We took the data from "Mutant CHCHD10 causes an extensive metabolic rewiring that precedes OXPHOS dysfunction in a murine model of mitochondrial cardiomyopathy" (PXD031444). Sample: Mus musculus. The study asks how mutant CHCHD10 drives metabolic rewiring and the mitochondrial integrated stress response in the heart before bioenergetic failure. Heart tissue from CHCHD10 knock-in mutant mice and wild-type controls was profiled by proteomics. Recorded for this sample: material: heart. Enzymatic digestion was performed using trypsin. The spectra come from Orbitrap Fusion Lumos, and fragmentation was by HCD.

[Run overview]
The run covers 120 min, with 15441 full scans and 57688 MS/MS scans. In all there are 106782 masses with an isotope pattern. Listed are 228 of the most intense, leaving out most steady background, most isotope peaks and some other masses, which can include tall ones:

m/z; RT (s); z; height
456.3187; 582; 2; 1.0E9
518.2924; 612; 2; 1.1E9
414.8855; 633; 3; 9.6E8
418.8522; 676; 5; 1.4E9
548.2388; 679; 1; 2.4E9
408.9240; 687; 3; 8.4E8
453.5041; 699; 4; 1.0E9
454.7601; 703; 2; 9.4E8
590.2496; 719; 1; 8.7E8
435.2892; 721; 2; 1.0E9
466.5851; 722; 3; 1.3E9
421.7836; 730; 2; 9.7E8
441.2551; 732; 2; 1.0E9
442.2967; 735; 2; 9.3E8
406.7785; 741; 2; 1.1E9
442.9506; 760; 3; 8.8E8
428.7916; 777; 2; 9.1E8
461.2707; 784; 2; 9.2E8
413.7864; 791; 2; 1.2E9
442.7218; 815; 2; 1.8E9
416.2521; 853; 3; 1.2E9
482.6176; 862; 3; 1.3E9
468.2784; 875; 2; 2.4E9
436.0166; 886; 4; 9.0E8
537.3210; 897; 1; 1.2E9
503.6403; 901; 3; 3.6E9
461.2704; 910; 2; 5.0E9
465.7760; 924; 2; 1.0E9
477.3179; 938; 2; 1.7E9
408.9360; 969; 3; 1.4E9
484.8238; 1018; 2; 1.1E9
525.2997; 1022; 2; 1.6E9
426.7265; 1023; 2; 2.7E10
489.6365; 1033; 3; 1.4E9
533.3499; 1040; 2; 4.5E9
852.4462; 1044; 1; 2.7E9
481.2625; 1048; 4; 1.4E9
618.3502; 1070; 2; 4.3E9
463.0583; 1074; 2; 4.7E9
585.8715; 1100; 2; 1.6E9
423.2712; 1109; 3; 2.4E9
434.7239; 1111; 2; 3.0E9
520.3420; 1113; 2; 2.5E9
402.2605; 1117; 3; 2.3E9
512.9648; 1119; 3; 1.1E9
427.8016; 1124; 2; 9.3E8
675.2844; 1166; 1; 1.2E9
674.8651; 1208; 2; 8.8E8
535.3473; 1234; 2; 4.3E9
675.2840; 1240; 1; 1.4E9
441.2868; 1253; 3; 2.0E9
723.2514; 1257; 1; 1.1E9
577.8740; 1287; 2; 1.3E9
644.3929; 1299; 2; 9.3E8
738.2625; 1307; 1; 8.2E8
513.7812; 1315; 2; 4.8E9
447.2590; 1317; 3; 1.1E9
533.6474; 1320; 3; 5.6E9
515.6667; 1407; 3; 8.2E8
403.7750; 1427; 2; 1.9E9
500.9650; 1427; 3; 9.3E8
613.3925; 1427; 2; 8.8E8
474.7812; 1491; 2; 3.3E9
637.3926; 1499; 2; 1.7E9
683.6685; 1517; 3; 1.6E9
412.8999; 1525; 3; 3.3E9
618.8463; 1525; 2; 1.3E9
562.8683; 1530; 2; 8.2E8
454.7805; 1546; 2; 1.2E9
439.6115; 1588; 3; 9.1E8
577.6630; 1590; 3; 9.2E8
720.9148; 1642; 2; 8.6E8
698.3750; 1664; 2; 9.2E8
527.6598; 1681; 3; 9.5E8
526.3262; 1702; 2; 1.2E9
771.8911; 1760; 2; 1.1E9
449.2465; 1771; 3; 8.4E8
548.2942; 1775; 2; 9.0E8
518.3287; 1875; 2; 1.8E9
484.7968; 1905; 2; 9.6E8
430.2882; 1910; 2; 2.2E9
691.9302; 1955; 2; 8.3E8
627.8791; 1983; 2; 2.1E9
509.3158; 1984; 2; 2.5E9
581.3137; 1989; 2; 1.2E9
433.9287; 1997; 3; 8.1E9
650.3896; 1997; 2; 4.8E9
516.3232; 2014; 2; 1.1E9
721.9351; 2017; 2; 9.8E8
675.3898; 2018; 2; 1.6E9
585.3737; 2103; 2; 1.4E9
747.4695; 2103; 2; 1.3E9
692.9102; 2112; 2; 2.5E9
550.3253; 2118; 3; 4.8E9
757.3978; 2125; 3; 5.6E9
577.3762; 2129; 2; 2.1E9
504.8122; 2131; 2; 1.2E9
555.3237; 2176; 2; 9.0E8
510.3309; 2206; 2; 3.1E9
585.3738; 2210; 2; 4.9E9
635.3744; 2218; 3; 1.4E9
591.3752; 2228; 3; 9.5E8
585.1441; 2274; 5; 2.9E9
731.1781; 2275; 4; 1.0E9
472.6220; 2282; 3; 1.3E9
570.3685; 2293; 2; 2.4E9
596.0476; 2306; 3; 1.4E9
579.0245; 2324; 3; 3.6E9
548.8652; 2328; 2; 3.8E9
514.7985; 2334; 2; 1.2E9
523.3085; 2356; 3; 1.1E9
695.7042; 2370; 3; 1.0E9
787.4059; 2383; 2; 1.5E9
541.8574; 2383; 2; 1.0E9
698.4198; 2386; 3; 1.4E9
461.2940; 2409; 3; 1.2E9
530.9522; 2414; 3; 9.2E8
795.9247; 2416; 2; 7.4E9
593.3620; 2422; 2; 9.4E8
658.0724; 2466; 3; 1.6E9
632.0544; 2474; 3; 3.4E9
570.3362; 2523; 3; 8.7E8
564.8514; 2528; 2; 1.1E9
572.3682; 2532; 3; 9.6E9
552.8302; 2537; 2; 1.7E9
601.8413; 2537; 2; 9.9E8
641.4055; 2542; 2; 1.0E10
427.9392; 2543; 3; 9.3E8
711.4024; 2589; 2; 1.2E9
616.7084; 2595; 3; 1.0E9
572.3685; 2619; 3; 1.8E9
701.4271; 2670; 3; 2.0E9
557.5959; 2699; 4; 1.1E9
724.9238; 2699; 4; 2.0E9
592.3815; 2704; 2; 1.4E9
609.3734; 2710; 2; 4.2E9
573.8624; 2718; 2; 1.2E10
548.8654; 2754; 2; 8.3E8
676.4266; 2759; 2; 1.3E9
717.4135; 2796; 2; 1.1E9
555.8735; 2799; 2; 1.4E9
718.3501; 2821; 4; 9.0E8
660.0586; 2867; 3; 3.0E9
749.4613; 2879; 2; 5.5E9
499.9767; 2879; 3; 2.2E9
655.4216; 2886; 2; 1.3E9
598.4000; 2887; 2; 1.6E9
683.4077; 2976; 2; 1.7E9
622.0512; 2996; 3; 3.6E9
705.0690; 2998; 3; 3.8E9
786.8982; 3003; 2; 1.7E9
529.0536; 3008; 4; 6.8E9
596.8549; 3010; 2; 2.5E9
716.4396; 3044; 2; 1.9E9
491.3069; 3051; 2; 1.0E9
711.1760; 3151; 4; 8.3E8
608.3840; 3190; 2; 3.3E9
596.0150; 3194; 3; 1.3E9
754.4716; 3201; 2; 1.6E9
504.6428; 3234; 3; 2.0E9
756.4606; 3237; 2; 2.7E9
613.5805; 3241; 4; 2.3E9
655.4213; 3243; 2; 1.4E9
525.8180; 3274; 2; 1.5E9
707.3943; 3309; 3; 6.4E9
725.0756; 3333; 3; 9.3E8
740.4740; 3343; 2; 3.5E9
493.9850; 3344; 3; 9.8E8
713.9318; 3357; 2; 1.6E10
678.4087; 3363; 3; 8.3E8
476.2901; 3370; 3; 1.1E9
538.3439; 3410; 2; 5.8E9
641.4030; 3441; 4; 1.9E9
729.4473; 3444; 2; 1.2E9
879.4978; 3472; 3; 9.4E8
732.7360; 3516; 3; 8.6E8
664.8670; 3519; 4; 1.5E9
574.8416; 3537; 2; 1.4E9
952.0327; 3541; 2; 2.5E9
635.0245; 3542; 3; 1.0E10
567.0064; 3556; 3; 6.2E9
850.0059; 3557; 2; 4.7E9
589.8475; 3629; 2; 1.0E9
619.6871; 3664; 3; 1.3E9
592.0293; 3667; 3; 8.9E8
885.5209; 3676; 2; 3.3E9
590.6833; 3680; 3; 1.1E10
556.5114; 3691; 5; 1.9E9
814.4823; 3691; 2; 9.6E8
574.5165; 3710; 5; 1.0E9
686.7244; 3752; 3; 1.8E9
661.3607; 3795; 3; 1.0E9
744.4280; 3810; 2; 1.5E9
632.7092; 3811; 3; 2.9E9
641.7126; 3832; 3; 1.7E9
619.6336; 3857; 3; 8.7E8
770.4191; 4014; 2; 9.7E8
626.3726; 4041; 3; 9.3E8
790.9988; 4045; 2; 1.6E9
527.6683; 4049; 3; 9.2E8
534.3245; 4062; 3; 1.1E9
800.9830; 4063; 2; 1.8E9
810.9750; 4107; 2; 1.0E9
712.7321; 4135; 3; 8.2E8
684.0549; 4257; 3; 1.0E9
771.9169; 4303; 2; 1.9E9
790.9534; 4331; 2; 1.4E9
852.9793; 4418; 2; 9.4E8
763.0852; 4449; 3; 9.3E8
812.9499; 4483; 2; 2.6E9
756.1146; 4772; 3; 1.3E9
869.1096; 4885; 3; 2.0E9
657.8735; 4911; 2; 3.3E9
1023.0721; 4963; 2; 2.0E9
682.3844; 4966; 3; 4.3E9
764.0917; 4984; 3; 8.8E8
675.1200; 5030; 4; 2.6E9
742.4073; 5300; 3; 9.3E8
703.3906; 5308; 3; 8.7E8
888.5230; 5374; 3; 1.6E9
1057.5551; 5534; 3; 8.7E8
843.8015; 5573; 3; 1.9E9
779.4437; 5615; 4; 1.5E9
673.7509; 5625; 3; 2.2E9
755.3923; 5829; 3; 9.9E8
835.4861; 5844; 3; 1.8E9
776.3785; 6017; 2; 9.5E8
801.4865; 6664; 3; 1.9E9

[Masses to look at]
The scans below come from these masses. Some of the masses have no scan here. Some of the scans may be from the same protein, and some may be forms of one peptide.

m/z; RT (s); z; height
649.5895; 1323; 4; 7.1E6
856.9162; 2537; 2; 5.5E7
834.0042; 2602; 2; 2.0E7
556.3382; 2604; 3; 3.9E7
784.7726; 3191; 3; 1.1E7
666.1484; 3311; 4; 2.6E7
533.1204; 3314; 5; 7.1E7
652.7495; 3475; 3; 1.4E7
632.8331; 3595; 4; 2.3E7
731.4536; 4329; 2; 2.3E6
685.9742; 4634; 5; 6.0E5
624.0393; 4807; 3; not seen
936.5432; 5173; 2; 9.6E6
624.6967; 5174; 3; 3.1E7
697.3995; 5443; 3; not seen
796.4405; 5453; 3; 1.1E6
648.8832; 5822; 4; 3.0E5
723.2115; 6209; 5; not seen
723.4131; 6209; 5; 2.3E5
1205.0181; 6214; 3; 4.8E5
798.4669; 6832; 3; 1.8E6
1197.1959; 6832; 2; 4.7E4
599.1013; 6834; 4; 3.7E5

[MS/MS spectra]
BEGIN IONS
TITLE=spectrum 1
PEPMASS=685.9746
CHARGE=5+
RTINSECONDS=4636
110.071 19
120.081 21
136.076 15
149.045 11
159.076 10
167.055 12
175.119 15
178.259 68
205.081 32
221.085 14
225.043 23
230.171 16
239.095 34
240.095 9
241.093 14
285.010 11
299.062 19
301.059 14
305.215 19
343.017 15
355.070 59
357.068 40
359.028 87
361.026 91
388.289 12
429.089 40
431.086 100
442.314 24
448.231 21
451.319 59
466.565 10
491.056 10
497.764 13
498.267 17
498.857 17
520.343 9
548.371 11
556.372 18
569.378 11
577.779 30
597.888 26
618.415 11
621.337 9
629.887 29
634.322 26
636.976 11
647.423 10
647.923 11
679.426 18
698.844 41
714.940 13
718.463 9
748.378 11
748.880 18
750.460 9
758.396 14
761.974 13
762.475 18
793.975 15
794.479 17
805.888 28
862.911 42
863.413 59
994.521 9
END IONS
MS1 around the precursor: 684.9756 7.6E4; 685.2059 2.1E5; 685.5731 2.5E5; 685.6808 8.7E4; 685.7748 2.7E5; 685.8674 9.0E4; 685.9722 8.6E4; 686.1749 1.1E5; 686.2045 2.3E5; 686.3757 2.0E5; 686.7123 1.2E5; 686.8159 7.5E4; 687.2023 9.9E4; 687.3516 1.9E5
Peak assignments: 451.319 is y1; 442.314 is y2(2+); 498.857 is y3(2+); 556.372 is y4(2+); 629.887 is y5(2+); 679.426 is y6(2+); 714.940 is y7(2+); 750.460 is y8(2+); 793.975 is y9(2+); 621.337 is b4; 758.396 is b5; 448.231 is b6(2+); 994.521 is b7; 497.764 is b7(2+); 577.779 is b8(2+); 634.322 is b9(2+); 698.844 is b10(2+); 748.378 is b11(2+); 805.888 is b12(2+); 862.911 is b13(2+); 597.888 is y5-CH4SO(2+); 647.423 is y6-CH4SO(2+); 718.463 is y8-CH4SO(2+); 761.974 is y9-CH4SO(2+); 110.071 is immonium H; 305.215 is whole tag; 498.267 is b7(2+) iso1; 647.923 is y6-CH4SO(2+) iso1; 748.880 is b11(2+) iso1; 762.475 is y9-CH4SO(2+) iso1; 794.479 is y9(2+) iso1; 863.413 is b13(2+) iso1
Suggested sequence: [TMTpro]-AGGMHHVC[Carbamidomethyl]IEVDNISAAVM[Oxidation]DLK[TMTpro]K[TMTpro] via the M+2 peak
Confidence in the match: 0.95

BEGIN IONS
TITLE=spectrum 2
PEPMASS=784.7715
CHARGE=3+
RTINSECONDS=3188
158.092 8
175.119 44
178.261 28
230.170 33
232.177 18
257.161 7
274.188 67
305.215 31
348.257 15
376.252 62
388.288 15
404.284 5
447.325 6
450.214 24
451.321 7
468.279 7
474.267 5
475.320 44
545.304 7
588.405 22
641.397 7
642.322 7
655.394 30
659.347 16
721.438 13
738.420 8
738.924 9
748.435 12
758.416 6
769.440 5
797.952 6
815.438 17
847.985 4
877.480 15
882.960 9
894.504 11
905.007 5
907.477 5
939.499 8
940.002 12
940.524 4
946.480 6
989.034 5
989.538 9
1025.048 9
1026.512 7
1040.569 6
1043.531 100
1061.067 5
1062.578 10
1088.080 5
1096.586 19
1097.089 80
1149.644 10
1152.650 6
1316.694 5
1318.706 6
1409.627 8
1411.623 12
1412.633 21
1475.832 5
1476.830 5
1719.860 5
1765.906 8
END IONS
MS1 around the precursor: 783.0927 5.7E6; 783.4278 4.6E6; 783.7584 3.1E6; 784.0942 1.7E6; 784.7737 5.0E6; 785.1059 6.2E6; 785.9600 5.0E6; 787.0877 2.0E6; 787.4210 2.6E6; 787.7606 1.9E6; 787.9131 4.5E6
Peak assignments: 175.119 is y1; 274.188 is y2; 474.267 is y4; 545.304 is y5; 659.347 is y6; 758.416 is y7; 815.438 is y8; 946.480 is y9; 1043.531 is y10; 1475.832 is y11; 738.420 is y11(2+); 882.960 is y13(2+); 939.499 is y14(2+); 989.034 is y15(2+); 376.252 is b1; 475.320 is b2; 588.405 is b3; 748.435 is b4; 877.480 is b5; 655.394 is b6(2+); 769.440 is b8(2+); 797.952 is b9(2+); 158.092 is y1-NH3; 257.161 is y2-NH3; 642.322 is y6-NH3; 1026.512 is y10-NH3; 348.257 is a1; 447.325 is a2; 305.215 is whole tag; 738.924 is y11(2+) iso1; 940.002 is y14(2+) iso1; 989.538 is y15(2+) iso1; 1476.830 is y11 iso1
Suggested sequence: [TMTpro]-AVLC[Carbamidomethyl]EK[TMTpro]PMGVNAAEVR
Confidence in the match: 0.99

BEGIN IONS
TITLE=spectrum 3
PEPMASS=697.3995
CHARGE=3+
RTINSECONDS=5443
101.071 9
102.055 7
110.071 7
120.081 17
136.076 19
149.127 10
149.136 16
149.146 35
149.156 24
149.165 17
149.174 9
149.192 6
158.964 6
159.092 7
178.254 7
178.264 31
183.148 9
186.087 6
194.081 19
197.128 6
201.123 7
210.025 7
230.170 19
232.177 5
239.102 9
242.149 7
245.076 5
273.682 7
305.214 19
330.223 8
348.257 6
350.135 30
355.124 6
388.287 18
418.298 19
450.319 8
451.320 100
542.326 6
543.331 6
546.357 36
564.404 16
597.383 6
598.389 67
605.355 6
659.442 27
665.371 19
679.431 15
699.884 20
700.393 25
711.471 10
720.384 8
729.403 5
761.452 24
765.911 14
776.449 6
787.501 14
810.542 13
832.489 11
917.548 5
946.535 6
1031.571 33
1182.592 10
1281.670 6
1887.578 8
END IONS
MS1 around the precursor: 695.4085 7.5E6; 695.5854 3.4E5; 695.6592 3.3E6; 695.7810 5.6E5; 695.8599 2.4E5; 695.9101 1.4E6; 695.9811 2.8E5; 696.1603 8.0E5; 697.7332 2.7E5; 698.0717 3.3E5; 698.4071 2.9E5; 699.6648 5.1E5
Peak assignments: 451.320 is y1; 598.389 is y2; 761.452 is y3; 832.489 is y4; 946.535 is y5; 418.298 is b1; 546.357 is b2; 659.442 is b3; 787.501 is b4; 1031.571 is b6; 101.071 is immonium Q; 102.055 is immonium E; 120.081 is immonium F; 136.076 is immonium Y; 305.214 is whole tag
Suggested sequence: [TMTpro]-IQLQEDINAYFK[TMTpro]
Confidence in the match: 0.99

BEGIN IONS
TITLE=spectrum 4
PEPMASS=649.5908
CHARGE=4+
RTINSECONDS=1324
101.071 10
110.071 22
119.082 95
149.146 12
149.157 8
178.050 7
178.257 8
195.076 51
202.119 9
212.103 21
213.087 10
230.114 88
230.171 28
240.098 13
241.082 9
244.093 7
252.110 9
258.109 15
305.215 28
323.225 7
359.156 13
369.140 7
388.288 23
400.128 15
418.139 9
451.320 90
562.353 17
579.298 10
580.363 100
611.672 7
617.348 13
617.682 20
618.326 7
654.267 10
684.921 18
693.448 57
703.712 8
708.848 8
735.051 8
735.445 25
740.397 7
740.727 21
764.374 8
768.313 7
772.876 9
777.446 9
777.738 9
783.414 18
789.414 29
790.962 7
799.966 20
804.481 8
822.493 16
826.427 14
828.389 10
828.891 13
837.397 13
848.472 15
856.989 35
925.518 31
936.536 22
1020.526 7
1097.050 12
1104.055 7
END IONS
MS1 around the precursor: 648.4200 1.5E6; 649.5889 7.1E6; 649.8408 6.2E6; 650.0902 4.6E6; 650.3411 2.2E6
Peak assignments: 451.320 is y1; 580.363 is y2; 693.448 is y3; 822.493 is y4; 936.536 is y5; 684.921 is y6(2+); 735.445 is y7(2+); 799.966 is y8(2+); 856.989 is y9(2+); 925.518 is y10(2+); 617.348 is y10(3+); 703.712 is y12(3+); 789.414 is y14(3+); 230.114 is b2; 359.156 is b3; 562.353 is y2-H2O; 804.481 is y4-H2O; 790.962 is y8-H2O(2+); 848.472 is y9-NH3(2+); 212.103 is b2-H2O; 213.087 is b2-NH3; 202.119 is a2; 240.098 is int(QE-H2O); 244.093 is int(NE); 252.110 is int(HN); 258.109 is int(QE); 400.128 is int(EQC[Carbamidomethyl]-H2O); 418.139 is int(EQC[Carbamidomethyl]); 777.446 is int(NETK[TMTpro]); 101.071 is immonium Q; 110.071 is immonium H; 305.215 is whole tag; 617.682 is y10(3+) iso1
Suggested sequence: TQEQC[Carbamidomethyl]VHNETK[TMTpro]NELEK[TMTpro]
Confidence in the match: 0.99

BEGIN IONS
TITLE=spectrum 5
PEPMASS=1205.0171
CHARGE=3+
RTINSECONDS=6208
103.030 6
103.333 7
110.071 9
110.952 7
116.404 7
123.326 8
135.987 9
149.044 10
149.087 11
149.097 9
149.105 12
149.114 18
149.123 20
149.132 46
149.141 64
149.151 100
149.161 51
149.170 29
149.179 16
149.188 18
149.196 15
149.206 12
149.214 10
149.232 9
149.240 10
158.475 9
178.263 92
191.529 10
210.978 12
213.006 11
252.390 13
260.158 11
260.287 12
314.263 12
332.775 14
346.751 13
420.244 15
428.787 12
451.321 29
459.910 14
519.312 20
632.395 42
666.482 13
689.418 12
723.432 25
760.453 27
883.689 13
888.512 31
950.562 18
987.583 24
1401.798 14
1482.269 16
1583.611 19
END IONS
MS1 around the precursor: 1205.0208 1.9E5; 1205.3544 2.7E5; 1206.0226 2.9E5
Peak assignments: 451.321 is y1; 723.432 is y4; 950.562 is y6; 420.244 is b1; 519.312 is b2; 632.395 is b3; 689.418 is b4; 760.453 is b5; 888.512 is b6; 987.583 is b7; 1401.798 is b11; 110.071 is immonium H
Suggested sequence: [TMTpro]-DVLGAQVSEVVPLPEHGVSVVFVNLGNTK[TMTpro] via the M+1 peak
Confidence in the match: 0.90

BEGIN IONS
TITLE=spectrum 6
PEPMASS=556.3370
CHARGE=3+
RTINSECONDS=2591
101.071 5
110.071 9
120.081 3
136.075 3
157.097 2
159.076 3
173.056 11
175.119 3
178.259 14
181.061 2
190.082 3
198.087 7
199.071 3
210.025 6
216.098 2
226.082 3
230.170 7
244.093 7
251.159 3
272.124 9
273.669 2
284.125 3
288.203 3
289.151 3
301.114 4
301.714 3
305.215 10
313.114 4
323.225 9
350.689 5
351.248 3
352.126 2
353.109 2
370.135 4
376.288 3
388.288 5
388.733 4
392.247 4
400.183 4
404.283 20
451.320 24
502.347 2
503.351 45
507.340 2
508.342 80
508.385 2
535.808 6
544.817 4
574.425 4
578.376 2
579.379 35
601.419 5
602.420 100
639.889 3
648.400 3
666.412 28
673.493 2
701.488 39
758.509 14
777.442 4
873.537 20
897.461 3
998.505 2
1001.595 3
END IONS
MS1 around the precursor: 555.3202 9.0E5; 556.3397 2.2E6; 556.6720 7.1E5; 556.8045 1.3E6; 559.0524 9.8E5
Peak assignments: 451.320 is y1; 508.342 is y2; 579.379 is y3; 666.412 is y4; 404.283 is b1; 503.351 is b2; 602.420 is b3; 701.488 is b4; 758.509 is b5; 873.537 is b6; 1001.595 is b7; 648.400 is y4-H2O; 777.442 is y5-NH3; 388.733 is y5-H2O(2+); 376.288 is a1; 574.425 is a3; 673.493 is a4; 157.097 is int(VG); 159.076 is int(SA); 173.056 is int(GD); 198.087 is int(QS-H2O); 216.098 is int(QS); 244.093 is int(DQ); 272.124 is int(VGD); 301.114 is int(GDQ); 400.183 is int(VGDQ); 101.071 is immonium Q; 305.215 is whole tag
Suggested sequence: [TMTpro]-VVVVGDQSAGK[TMTpro]
Confidence in the match: 0.99

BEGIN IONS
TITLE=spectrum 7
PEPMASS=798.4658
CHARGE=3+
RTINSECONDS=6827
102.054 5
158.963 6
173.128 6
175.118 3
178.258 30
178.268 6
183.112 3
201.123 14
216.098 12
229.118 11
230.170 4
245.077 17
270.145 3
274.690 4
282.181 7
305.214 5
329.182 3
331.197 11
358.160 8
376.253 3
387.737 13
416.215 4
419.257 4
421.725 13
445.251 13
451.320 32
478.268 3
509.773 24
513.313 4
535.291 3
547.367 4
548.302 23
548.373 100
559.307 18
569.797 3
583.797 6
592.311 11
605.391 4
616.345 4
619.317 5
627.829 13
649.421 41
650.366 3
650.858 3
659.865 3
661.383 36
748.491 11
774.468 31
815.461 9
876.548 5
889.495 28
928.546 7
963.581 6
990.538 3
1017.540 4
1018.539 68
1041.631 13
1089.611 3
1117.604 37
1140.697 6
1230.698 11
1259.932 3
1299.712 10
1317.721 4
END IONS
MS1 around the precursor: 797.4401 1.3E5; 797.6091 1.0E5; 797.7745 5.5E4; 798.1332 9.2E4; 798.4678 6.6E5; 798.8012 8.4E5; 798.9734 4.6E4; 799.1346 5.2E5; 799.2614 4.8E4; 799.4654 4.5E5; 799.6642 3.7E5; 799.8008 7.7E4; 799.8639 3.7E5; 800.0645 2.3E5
Peak assignments: 451.320 is y1; 548.373 is y2; 274.690 is y2(2+); 649.421 is y3; 748.491 is y4; 876.548 is y5; 963.581 is y6; 419.257 is b1; 548.302 is b2; 661.383 is b3; 774.468 is b4; 889.495 is b5; 1018.539 is b6; 1117.604 is b7; 1230.698 is b8; 1317.721 is b9; 1299.712 is b9-H2O; 990.538 is a6; 1089.611 is a7; 173.128 is int(IS-CO); 183.112 is int(IS-H2O); 201.123 is int(IS); 216.098 is int(SQ); 229.118 is int(LD); 245.077 is int(DE); 329.182 is int(LSQ); 358.160 is int(LDE); 416.215 is int(SLSQ); 102.054 is immonium E; 305.214 is whole tag
Suggested sequence: [TMTpro]-NEILDEVISLSQVTPK[TMTpro]
Confidence in the match: 0.99

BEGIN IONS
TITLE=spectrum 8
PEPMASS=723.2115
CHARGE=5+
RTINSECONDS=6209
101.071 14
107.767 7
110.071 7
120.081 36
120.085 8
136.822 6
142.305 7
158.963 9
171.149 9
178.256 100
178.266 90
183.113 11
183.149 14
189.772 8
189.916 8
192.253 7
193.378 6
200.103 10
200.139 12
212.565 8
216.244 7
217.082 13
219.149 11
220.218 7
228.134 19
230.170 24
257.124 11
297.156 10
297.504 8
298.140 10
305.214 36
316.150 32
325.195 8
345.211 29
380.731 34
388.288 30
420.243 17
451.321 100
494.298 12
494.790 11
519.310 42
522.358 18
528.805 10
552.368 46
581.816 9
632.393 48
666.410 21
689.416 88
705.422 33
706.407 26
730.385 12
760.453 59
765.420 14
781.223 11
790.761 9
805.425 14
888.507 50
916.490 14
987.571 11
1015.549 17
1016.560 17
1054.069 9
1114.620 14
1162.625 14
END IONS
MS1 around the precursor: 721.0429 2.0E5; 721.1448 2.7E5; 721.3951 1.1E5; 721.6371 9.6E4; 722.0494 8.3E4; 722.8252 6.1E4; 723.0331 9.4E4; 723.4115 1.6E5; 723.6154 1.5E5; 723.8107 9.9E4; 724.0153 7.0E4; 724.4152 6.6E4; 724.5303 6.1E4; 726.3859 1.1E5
Peak assignments: 451.321 is y1; 552.368 is y2; 666.410 is y3; 420.243 is b1; 519.310 is b2; 632.393 is b3; 689.416 is b4; 760.453 is b5; 888.507 is b6; 987.571 is b7; 1016.560 is b17(2+); 325.195 is y3-NH3(2+); 705.422 is y4-H2O; 706.407 is y4-NH3; 200.103 is int(AQ); 200.139 is int(QV-CO); 217.082 is int(SE); 228.134 is int(QV); 257.124 is int(GAQ); 298.140 is int(VSE-H2O); 316.150 is int(VSE); 101.071 is immonium Q; 110.071 is immonium H; 120.081 is immonium F; 305.214 is whole tag
Suggested sequence: [TMTpro]-DVLGAQVSEVVPLPEHGVSVVFVNLGNTK[TMTpro]
Confidence in the match: 0.90

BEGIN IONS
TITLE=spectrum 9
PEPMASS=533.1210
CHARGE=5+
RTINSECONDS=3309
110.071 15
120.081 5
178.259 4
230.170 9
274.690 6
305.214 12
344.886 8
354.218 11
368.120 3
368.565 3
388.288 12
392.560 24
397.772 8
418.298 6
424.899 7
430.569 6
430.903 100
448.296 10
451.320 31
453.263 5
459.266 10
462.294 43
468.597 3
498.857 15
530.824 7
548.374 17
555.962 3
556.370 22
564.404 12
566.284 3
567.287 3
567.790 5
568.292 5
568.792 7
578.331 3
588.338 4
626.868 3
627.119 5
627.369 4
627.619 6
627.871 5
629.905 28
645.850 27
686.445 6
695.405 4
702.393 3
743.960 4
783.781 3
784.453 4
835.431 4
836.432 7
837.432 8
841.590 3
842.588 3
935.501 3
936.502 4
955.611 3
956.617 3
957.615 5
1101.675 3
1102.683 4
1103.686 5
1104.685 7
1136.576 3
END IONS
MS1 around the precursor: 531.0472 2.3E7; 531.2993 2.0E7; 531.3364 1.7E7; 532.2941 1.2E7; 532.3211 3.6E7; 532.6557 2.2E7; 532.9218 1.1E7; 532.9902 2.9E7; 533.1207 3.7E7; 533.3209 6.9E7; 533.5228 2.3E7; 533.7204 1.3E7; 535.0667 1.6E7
Peak assignments: 451.320 is y1; 564.404 is y2; 498.857 is y3(2+); 556.370 is y4(2+); 629.905 is y5(2+); 686.445 is y6(2+); 743.960 is y7(2+); 397.772 is b2(2+); 462.294 is b3(2+); 530.824 is b4(2+); 354.218 is b4(3+); 588.338 is b5(2+); 392.560 is b5(3+); 645.850 is b6(2+); 430.903 is b6(3+); 702.393 is b7(2+); 468.597 is b7(3+); 555.962 is b9(3+); 368.120 is int(HDD); 695.405 is int(FDK[TMTpro]); 110.071 is immonium H; 120.081 is immonium F; 305.214 is whole tag
Suggested sequence: [TMTpro]-GK[TMTpro]EHDDIFDK[TMTpro]LK[TMTpro]
Confidence in the match: 0.99

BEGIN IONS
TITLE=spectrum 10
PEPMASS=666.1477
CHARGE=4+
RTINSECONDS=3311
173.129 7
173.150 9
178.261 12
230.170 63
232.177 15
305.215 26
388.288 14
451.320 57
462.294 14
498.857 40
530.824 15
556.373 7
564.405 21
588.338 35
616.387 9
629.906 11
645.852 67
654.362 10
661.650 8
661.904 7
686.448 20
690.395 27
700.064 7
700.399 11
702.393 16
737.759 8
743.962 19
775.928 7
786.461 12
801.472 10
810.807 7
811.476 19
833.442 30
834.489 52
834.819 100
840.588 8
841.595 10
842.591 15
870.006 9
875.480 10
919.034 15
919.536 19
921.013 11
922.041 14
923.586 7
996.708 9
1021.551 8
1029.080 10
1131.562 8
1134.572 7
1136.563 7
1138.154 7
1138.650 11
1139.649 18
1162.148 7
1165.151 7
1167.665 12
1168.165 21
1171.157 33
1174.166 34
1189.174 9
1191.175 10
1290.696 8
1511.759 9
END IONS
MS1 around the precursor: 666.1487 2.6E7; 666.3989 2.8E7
The same neutral mass as scan 9, in a different charge state and at about the same time. Recurring here: that scan's b7(2+), y1, y2, y3(2+), y4(2+), y5(2+), y6(2+) and y7(2+).
Peak assignments: 451.320 is y1; 564.405 is y2; 996.708 is y3; 498.857 is y3(2+); 556.373 is y4(2+); 629.906 is y5(2+); 686.448 is y6(2+); 743.962 is y7(2+); 801.472 is y8(2+); 870.006 is y9(2+); 923.586 is b3; 462.294 is b3(2+); 530.824 is b4(2+); 588.338 is b5(2+); 1290.696 is b6; 645.852 is b6(2+); 702.393 is b7(2+); 775.928 is b8(2+); 833.442 is b9(2+); 700.064 is b10(3+); 737.759 is b11(3+); 661.650 is precursor-H2O(4+); 305.215 is whole tag; 661.904 is precursor-H2O(4+) iso1; 700.399 is b10(3+) iso1
Suggested sequence: [TMTpro]-GK[TMTpro]EHDDIFDK[TMTpro]LK[TMTpro]
Confidence in the match: 0.99

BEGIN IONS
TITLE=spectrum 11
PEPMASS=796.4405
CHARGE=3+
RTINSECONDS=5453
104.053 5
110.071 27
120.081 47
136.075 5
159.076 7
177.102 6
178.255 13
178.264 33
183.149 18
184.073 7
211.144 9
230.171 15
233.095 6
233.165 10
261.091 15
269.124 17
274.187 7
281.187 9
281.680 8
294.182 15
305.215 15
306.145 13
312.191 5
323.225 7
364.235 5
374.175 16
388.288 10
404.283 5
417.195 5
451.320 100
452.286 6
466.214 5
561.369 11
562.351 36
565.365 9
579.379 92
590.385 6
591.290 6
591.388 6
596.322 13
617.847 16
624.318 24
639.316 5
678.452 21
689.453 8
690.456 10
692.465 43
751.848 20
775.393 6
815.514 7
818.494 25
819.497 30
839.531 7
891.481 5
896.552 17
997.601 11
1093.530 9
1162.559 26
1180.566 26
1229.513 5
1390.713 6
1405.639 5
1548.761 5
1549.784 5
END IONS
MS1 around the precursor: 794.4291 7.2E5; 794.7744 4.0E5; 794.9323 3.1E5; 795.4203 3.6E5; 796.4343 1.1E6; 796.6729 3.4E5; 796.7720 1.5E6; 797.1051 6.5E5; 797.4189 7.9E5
Peak assignments: 451.320 is y1; 579.379 is y2; 692.465 is y3; 839.531 is y4; 896.552 is y5; 997.601 is y6; 261.091 is b2; 374.175 is b3; 624.318 is b5; 891.481 is b8; 1093.530 is b10; 1180.566 is b11; 639.316 is b12(2+); 1390.713 is b13; 1548.761 is b15; 561.369 is y2-H2O; 562.351 is y2-NH3; 281.680 is y2-NH3(2+); 1162.559 is b11-H2O; 233.095 is a2; 596.322 is a5; 159.076 is int(TG); 183.149 is int(PL-CO); 211.144 is int(PL); 294.182 is int(PIT-H2O); 306.145 is int(TGF); 312.191 is int(PIT); 364.235 is int(LLH); 104.053 is immonium M; 110.071 is immonium H; 120.081 is immonium F; 305.215 is whole tag
Suggested sequence: MELLHPLGSDSPITGFLQK[TMTpro]
Confidence in the match: 0.99

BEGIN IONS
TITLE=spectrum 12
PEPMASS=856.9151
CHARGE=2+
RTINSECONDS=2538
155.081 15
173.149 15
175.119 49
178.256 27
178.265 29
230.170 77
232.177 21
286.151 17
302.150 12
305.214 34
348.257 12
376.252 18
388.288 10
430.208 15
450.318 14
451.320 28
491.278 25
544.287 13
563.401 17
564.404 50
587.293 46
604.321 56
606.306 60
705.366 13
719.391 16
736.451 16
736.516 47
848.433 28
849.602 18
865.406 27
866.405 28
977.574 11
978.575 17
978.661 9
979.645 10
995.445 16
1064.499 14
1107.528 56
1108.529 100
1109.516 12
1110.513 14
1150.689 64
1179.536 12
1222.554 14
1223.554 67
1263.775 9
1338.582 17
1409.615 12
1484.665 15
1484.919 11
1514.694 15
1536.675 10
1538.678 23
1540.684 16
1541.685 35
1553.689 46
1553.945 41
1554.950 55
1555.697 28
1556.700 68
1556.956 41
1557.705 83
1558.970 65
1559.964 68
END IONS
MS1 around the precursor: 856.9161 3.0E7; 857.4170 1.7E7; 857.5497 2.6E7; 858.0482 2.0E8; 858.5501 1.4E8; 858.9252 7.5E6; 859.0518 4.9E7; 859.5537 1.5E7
Peak assignments: 175.119 is y1; 604.321 is y5; 705.366 is y6; 865.406 is y7; 1107.528 is y9; 1222.554 is y10; 376.252 is b1; 491.278 is b2; 606.306 is b3; 719.391 is b4; 848.433 is b5; 1109.516 is b7; 286.151 is y2-NH3; 587.293 is y5-NH3; 348.257 is a1; 302.150 is int(PGF); 430.208 is int(PGFQ); 305.214 is whole tag; 866.405 is y7 iso1; 1110.513 is b7 iso1
Suggested sequence: [TMTpro]-ADDLEC[Carbamidomethyl]TPGFQR
Confidence in the match: 0.99

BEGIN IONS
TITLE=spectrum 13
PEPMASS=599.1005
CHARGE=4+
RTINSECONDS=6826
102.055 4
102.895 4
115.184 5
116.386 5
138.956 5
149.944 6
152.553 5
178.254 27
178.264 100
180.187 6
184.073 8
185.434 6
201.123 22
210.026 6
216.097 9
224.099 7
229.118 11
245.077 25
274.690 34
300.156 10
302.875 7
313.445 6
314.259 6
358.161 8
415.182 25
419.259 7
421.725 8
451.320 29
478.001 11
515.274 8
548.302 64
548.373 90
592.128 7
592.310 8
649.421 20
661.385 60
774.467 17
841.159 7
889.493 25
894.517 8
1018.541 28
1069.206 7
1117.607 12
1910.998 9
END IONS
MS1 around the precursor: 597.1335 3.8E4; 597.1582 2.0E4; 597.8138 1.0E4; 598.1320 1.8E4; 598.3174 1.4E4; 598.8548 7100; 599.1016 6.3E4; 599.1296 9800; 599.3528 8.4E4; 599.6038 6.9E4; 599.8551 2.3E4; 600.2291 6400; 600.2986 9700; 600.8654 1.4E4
Same neutral mass as scan 7, at another charge and at about the same time. The peaks in common include that scan's b4, b5, b6, b7, y1, y2, y2(2+) and y3.
Peak assignments: 451.320 is y1; 548.373 is y2; 274.690 is y2(2+); 649.421 is y3; 419.259 is b1; 548.302 is b2; 661.385 is b3; 774.467 is b4; 889.493 is b5; 1018.541 is b6; 1117.607 is b7; 201.123 is int(IS); 216.097 is int(SQ); 229.118 is int(LD); 245.077 is int(DE); 358.161 is int(LDE); 102.055 is immonium E
Suggested sequence: [TMTpro]-NEILDEVISLSQVTPK[TMTpro]
Confidence in the match: 0.99

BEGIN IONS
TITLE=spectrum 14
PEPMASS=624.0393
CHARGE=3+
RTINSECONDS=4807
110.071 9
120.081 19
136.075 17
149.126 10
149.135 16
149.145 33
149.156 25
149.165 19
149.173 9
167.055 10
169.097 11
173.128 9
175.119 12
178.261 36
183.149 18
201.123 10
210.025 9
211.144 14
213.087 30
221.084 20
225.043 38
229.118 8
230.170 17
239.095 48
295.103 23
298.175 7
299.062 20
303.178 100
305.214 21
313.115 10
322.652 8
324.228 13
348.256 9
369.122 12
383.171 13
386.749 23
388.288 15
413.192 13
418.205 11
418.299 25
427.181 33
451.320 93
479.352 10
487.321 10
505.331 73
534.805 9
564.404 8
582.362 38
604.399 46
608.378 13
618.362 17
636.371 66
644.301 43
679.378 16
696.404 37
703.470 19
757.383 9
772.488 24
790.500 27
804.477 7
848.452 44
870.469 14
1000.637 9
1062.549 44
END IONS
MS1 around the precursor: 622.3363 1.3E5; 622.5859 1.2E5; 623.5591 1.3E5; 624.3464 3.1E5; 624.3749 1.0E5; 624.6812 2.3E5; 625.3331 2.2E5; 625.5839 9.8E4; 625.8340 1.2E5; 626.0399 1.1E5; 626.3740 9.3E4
Peak assignments: 175.119 is y1; 303.178 is y2; 418.205 is y3; 644.301 is y5; 322.652 is y5(2+); 757.383 is y6; 870.469 is y7; 505.331 is b2; 604.399 is b3; 703.470 is b4; 790.500 is b5; 1000.637 is b7; 487.321 is b2-H2O; 772.488 is b5-H2O; 618.362 is precursor-NH3(3+); 298.175 is int(SPI); 324.228 is int(PIL); 305.214 is whole tag
Suggested sequence: [TMTpro]-SIVVSPILIPEN[Deamidated]QR
Confidence in the match: 0.95

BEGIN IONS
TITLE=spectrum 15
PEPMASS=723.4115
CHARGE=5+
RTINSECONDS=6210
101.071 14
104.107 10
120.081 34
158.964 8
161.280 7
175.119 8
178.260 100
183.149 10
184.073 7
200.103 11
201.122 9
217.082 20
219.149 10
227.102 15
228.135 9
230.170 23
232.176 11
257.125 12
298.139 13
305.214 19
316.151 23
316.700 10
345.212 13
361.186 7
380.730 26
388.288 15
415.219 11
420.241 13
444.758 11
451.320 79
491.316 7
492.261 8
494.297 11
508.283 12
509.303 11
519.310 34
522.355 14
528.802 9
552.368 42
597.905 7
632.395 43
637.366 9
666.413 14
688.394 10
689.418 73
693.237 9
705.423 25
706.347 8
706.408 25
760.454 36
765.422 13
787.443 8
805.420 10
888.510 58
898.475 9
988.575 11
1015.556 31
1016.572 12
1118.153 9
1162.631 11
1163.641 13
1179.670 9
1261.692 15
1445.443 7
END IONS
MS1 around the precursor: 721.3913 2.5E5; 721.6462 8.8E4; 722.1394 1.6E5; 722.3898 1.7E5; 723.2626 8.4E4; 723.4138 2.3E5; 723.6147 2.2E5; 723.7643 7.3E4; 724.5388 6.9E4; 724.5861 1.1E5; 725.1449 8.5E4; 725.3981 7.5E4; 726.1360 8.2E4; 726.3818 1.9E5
Peak assignments: 451.320 is y1; 552.368 is y2; 666.413 is y3; 420.241 is b1; 519.310 is b2; 632.395 is b3; 689.418 is b4; 760.454 is b5; 888.510 is b6; 705.423 is y4-H2O; 706.408 is y4-NH3; 1179.670 is y8-NH3; 491.316 is a2; 200.103 is int(AQ); 217.082 is int(SE); 227.102 is int(PE); 228.135 is int(QV); 257.125 is int(GAQ); 298.139 is int(VSE-H2O); 316.151 is int(VSE); 361.186 is int(FVN); 415.219 is int(VSEV); 101.071 is immonium Q; 120.081 is immonium F; 305.214 is whole tag
Suggested sequence: [TMTpro]-DVLGAQVSEVVPLPEHGVSVVFVNLGNTK[TMTpro] via the M+1 peak
Confidence in the match: 0.60
Other possibilities: [TMTpro]-DVLGAQVSEVVPLPEHGVSVVFVN[Deamidated]LGNTK[TMTpro], probability 0.25

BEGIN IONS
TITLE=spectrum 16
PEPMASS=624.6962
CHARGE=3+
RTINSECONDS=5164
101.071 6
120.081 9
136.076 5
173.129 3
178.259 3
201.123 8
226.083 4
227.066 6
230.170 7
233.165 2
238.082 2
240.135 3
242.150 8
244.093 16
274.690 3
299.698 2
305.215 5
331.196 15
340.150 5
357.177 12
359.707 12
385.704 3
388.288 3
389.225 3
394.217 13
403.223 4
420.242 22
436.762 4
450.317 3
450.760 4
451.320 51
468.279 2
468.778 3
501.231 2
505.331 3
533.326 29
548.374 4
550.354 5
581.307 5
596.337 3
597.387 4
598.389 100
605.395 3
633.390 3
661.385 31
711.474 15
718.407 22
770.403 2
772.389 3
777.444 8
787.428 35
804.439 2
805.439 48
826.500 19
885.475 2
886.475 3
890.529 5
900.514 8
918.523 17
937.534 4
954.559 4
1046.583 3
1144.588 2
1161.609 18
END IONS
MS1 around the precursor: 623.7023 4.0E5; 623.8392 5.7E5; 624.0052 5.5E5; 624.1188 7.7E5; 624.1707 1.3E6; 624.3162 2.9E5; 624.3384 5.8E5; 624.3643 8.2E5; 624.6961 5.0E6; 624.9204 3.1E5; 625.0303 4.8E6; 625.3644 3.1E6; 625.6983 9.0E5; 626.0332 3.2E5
Peak assignments: 451.320 is y1; 598.389 is y2; 299.698 is y2(2+); 711.474 is y3; 826.500 is y4; 954.559 is y5; 420.242 is b1; 533.326 is b2; 661.385 is b3; 718.407 is b4; 805.439 is b5; 918.523 is b6; 1046.583 is b7; 1161.609 is b8; 937.534 is y5-NH3; 468.778 is y5-H2O(2+); 787.428 is b5-H2O; 900.514 is b6-H2O; 1144.588 is b8-NH3; 505.331 is a2; 633.390 is a3; 777.444 is a5; 890.529 is a6; 173.129 is int(SL-CO); 201.123 is int(SL); 242.150 is int(IQ); 244.093 is int(QD); 357.177 is int(LQD); 101.071 is immonium Q; 120.081 is immonium F; 305.215 is whole tag
Suggested sequence: [TMTpro]-DIQGSLQDIFK[TMTpro]
Confidence in the match: 0.99

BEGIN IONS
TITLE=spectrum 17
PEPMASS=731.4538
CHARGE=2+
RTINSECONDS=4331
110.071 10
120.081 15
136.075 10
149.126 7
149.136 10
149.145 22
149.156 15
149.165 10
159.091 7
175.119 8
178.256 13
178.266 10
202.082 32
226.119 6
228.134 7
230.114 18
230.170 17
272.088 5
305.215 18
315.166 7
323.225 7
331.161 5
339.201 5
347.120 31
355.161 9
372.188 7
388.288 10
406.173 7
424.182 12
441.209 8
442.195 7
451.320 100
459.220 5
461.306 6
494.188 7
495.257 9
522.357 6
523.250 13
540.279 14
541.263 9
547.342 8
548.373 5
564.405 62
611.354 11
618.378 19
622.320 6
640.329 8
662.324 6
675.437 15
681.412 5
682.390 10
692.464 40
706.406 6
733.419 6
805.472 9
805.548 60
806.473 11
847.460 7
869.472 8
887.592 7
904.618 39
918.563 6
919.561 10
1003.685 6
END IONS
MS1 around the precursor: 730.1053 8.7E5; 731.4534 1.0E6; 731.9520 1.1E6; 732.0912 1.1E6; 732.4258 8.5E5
Peak assignments: 451.320 is y1; 564.405 is y2; 692.464 is y3; 805.548 is y4; 904.618 is y5; 1003.685 is y6; 202.082 is b2; 315.166 is b3; 372.188 is b4; 459.220 is b5; 675.437 is y3-NH3; 887.592 is y5-NH3; 355.161 is b4-NH3; 441.209 is b5-H2O; 442.195 is b5-NH3; 540.279 is b6-H2O; 541.263 is b6-NH3; 640.329 is b7-NH3; 228.134 is int(NL); 305.215 is whole tag
Suggested sequence: SNLGSVVLQLK[TMTpro]
Confidence in the match: 0.99

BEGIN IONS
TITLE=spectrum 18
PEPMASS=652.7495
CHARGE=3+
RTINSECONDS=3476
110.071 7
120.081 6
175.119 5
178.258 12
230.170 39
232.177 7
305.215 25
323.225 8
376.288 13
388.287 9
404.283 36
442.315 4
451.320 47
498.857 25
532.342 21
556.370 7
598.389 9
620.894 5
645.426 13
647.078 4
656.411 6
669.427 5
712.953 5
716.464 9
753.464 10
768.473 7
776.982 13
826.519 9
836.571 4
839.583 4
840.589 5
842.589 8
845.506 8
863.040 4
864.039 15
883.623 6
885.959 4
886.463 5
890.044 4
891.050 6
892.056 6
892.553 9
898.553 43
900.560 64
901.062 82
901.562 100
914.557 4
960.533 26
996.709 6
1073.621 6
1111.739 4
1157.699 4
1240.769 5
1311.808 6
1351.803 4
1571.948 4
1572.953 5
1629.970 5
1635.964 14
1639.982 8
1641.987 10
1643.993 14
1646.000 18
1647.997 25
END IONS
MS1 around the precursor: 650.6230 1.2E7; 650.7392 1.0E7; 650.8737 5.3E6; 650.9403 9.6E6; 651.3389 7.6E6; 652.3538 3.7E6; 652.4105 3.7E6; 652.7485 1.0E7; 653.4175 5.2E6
Peak assignments: 451.320 is y1; 883.623 is y2; 442.315 is y2(2+); 996.709 is y3; 498.857 is y3(2+); 1111.739 is y4; 556.370 is y4(2+); 1240.769 is y5; 620.894 is y5(2+); 1311.808 is y6; 656.411 is y6(2+); 712.953 is y7(2+); 776.982 is y8(2+); 404.283 is b1; 532.342 is b2; 645.426 is b3; 716.464 is b4; 845.506 is b5; 960.533 is b6; 1073.621 is b7; 753.464 is b8(2+); 768.473 is y8-NH3(2+); 376.288 is a1; 647.078 is precursor-NH3(3+); 305.215 is whole tag
Suggested sequence: [TMTpro]-VQLAEDLK[TMTpro]K[TMTpro]
Confidence in the match: 0.99

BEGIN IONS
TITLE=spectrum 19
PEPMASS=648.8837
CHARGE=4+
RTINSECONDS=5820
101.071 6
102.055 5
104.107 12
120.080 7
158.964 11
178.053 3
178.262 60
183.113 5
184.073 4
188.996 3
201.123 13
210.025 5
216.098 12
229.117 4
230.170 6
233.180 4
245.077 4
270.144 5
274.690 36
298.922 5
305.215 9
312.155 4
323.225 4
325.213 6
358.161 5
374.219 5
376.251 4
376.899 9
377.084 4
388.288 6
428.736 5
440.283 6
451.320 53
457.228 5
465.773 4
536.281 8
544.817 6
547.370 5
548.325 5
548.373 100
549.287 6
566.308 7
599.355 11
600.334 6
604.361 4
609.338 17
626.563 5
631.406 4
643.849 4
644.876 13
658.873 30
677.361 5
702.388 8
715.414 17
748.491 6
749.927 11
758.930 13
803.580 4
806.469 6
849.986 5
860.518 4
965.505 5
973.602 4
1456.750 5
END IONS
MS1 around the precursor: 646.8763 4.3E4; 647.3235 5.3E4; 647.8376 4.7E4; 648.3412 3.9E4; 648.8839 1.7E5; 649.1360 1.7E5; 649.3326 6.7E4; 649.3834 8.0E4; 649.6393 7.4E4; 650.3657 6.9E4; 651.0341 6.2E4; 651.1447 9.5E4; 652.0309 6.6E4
Against scan 7, the neutral mass is about 199.13 Da heavier. Shared peaks include scan 7's y1, y2, y2(2+) and y4. Shifted by that mass: scan 7's b3 to 860.518 (b5 here), b4 to 973.602 (b6 here).
Peak assignments: 451.320 is y1; 548.373 is y2; 274.690 is y2(2+); 325.213 is y3(2+); 748.491 is y4; 374.219 is b4(2+); 860.518 is b5; 973.602 is b6; 544.817 is b7(2+); 609.338 is b8(2+); 658.873 is b9(2+); 715.414 is b10(2+); 758.930 is b11(2+); 631.406 is y3-H2O; 600.334 is b8-H2O(2+); 749.927 is b11-H2O(2+); 806.469 is b12-H2O(2+); 849.986 is b13-H2O(2+); 183.113 is int(IS-H2O); 201.123 is int(IS); 216.098 is int(SQ); 229.117 is int(LD); 245.077 is int(DE); 358.161 is int(LDE); 457.228 is int(LDEV); 101.071 is immonium Q; 102.055 is immonium E; 305.215 is whole tag
Suggested sequence: AK[TMTpro]NEILDEVISLSQVTPK[TMTpro]
Confidence in the match: 0.99

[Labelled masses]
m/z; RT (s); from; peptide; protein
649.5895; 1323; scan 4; TQEQC[Carbamidomethyl]VHNETK[TMTpro]NELEK[TMTpro]; Opa1
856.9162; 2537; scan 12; [TMTpro]-ADDLEC[Carbamidomethyl]TPGFQR; Cdh13
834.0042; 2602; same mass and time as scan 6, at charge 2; [TMTpro]-VVVVGDQSAGK[TMTpro]; Opa1
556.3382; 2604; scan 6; [TMTpro]-VVVVGDQSAGK[TMTpro]; Opa1
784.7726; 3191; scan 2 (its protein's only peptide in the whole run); [TMTpro]-AVLC[Carbamidomethyl]EK[TMTpro]PMGVNAAEVR; Dhdh (rests on one peptide)
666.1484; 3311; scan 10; [TMTpro]-GK[TMTpro]EHDDIFDK[TMTpro]LK[TMTpro]; Opa1
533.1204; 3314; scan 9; [TMTpro]-GK[TMTpro]EHDDIFDK[TMTpro]LK[TMTpro]; Opa1
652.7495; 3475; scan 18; [TMTpro]-VQLAEDLK[TMTpro]K[TMTpro]; Opa1
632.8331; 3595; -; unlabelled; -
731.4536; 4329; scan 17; SNLGSVVLQLK[TMTpro]; Dhx15
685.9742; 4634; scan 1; [TMTpro]-AGGMHHVC[Carbamidomethyl]IEVDNISAAVM[Oxidation]DLK[TMTpro]K[TMTpro] via the M+2 peak; Mcee
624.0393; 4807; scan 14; [TMTpro]-SIVVSPILIPEN[Deamidated]QR; Cdh13
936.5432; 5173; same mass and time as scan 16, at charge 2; [TMTpro]-DIQGSLQDIFK[TMTpro]; Cdh13
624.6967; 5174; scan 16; [TMTpro]-DIQGSLQDIFK[TMTpro]; Cdh13
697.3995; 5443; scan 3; [TMTpro]-IQLQEDINAYFK[TMTpro]; Utrn
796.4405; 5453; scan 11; MELLHPLGSDSPITGFLQK[TMTpro]; Mcee
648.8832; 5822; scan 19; AK[TMTpro]NEILDEVISLSQVTPK[TMTpro]; Opa1
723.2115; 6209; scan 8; [TMTpro]-DVLGAQVSEVVPLPEHGVSVVFVNLGNTK[TMTpro]; Mcee
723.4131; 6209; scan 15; [TMTpro]-DVLGAQVSEVVPLPEHGVSVVFVNLGNTK[TMTpro] via the M+1 peak (uncertain); Mcee
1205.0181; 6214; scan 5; [TMTpro]-DVLGAQVSEVVPLPEHGVSVVFVNLGNTK[TMTpro] via the M+1 peak; Mcee
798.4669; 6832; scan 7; [TMTpro]-NEILDEVISLSQVTPK[TMTpro]; Opa1
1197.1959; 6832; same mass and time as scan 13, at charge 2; [TMTpro]-NEILDEVISLSQVTPK[TMTpro]; Opa1
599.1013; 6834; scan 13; [TMTpro]-NEILDEVISLSQVTPK[TMTpro]; Opa1

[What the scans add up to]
- Scans 1, 5, 8, 11 and 15: 3 peptides of Methylmalonyl-CoA epimerase, mitochondrial (Mcee, Q9D1I5). These scans cover residues 69-116 and 119-141 of its 178 residues.
- Scans 4, 6, 7, 9, 10, 13, 18 and 19: 6 peptides of Dynamin-like GTPase OPA1, mitochondrial (Opa1, P58281). These scans cover residues 291-301, 597-614, 690-701, 782-797 and 933-941 of its 960 residues.
- Scans 12, 14 and 16: 3 peptides of Cadherin-13 (Cdh13, Q9WTR5). These scans cover residues 22-33, 116-126 and 139-152 of its 714 residues.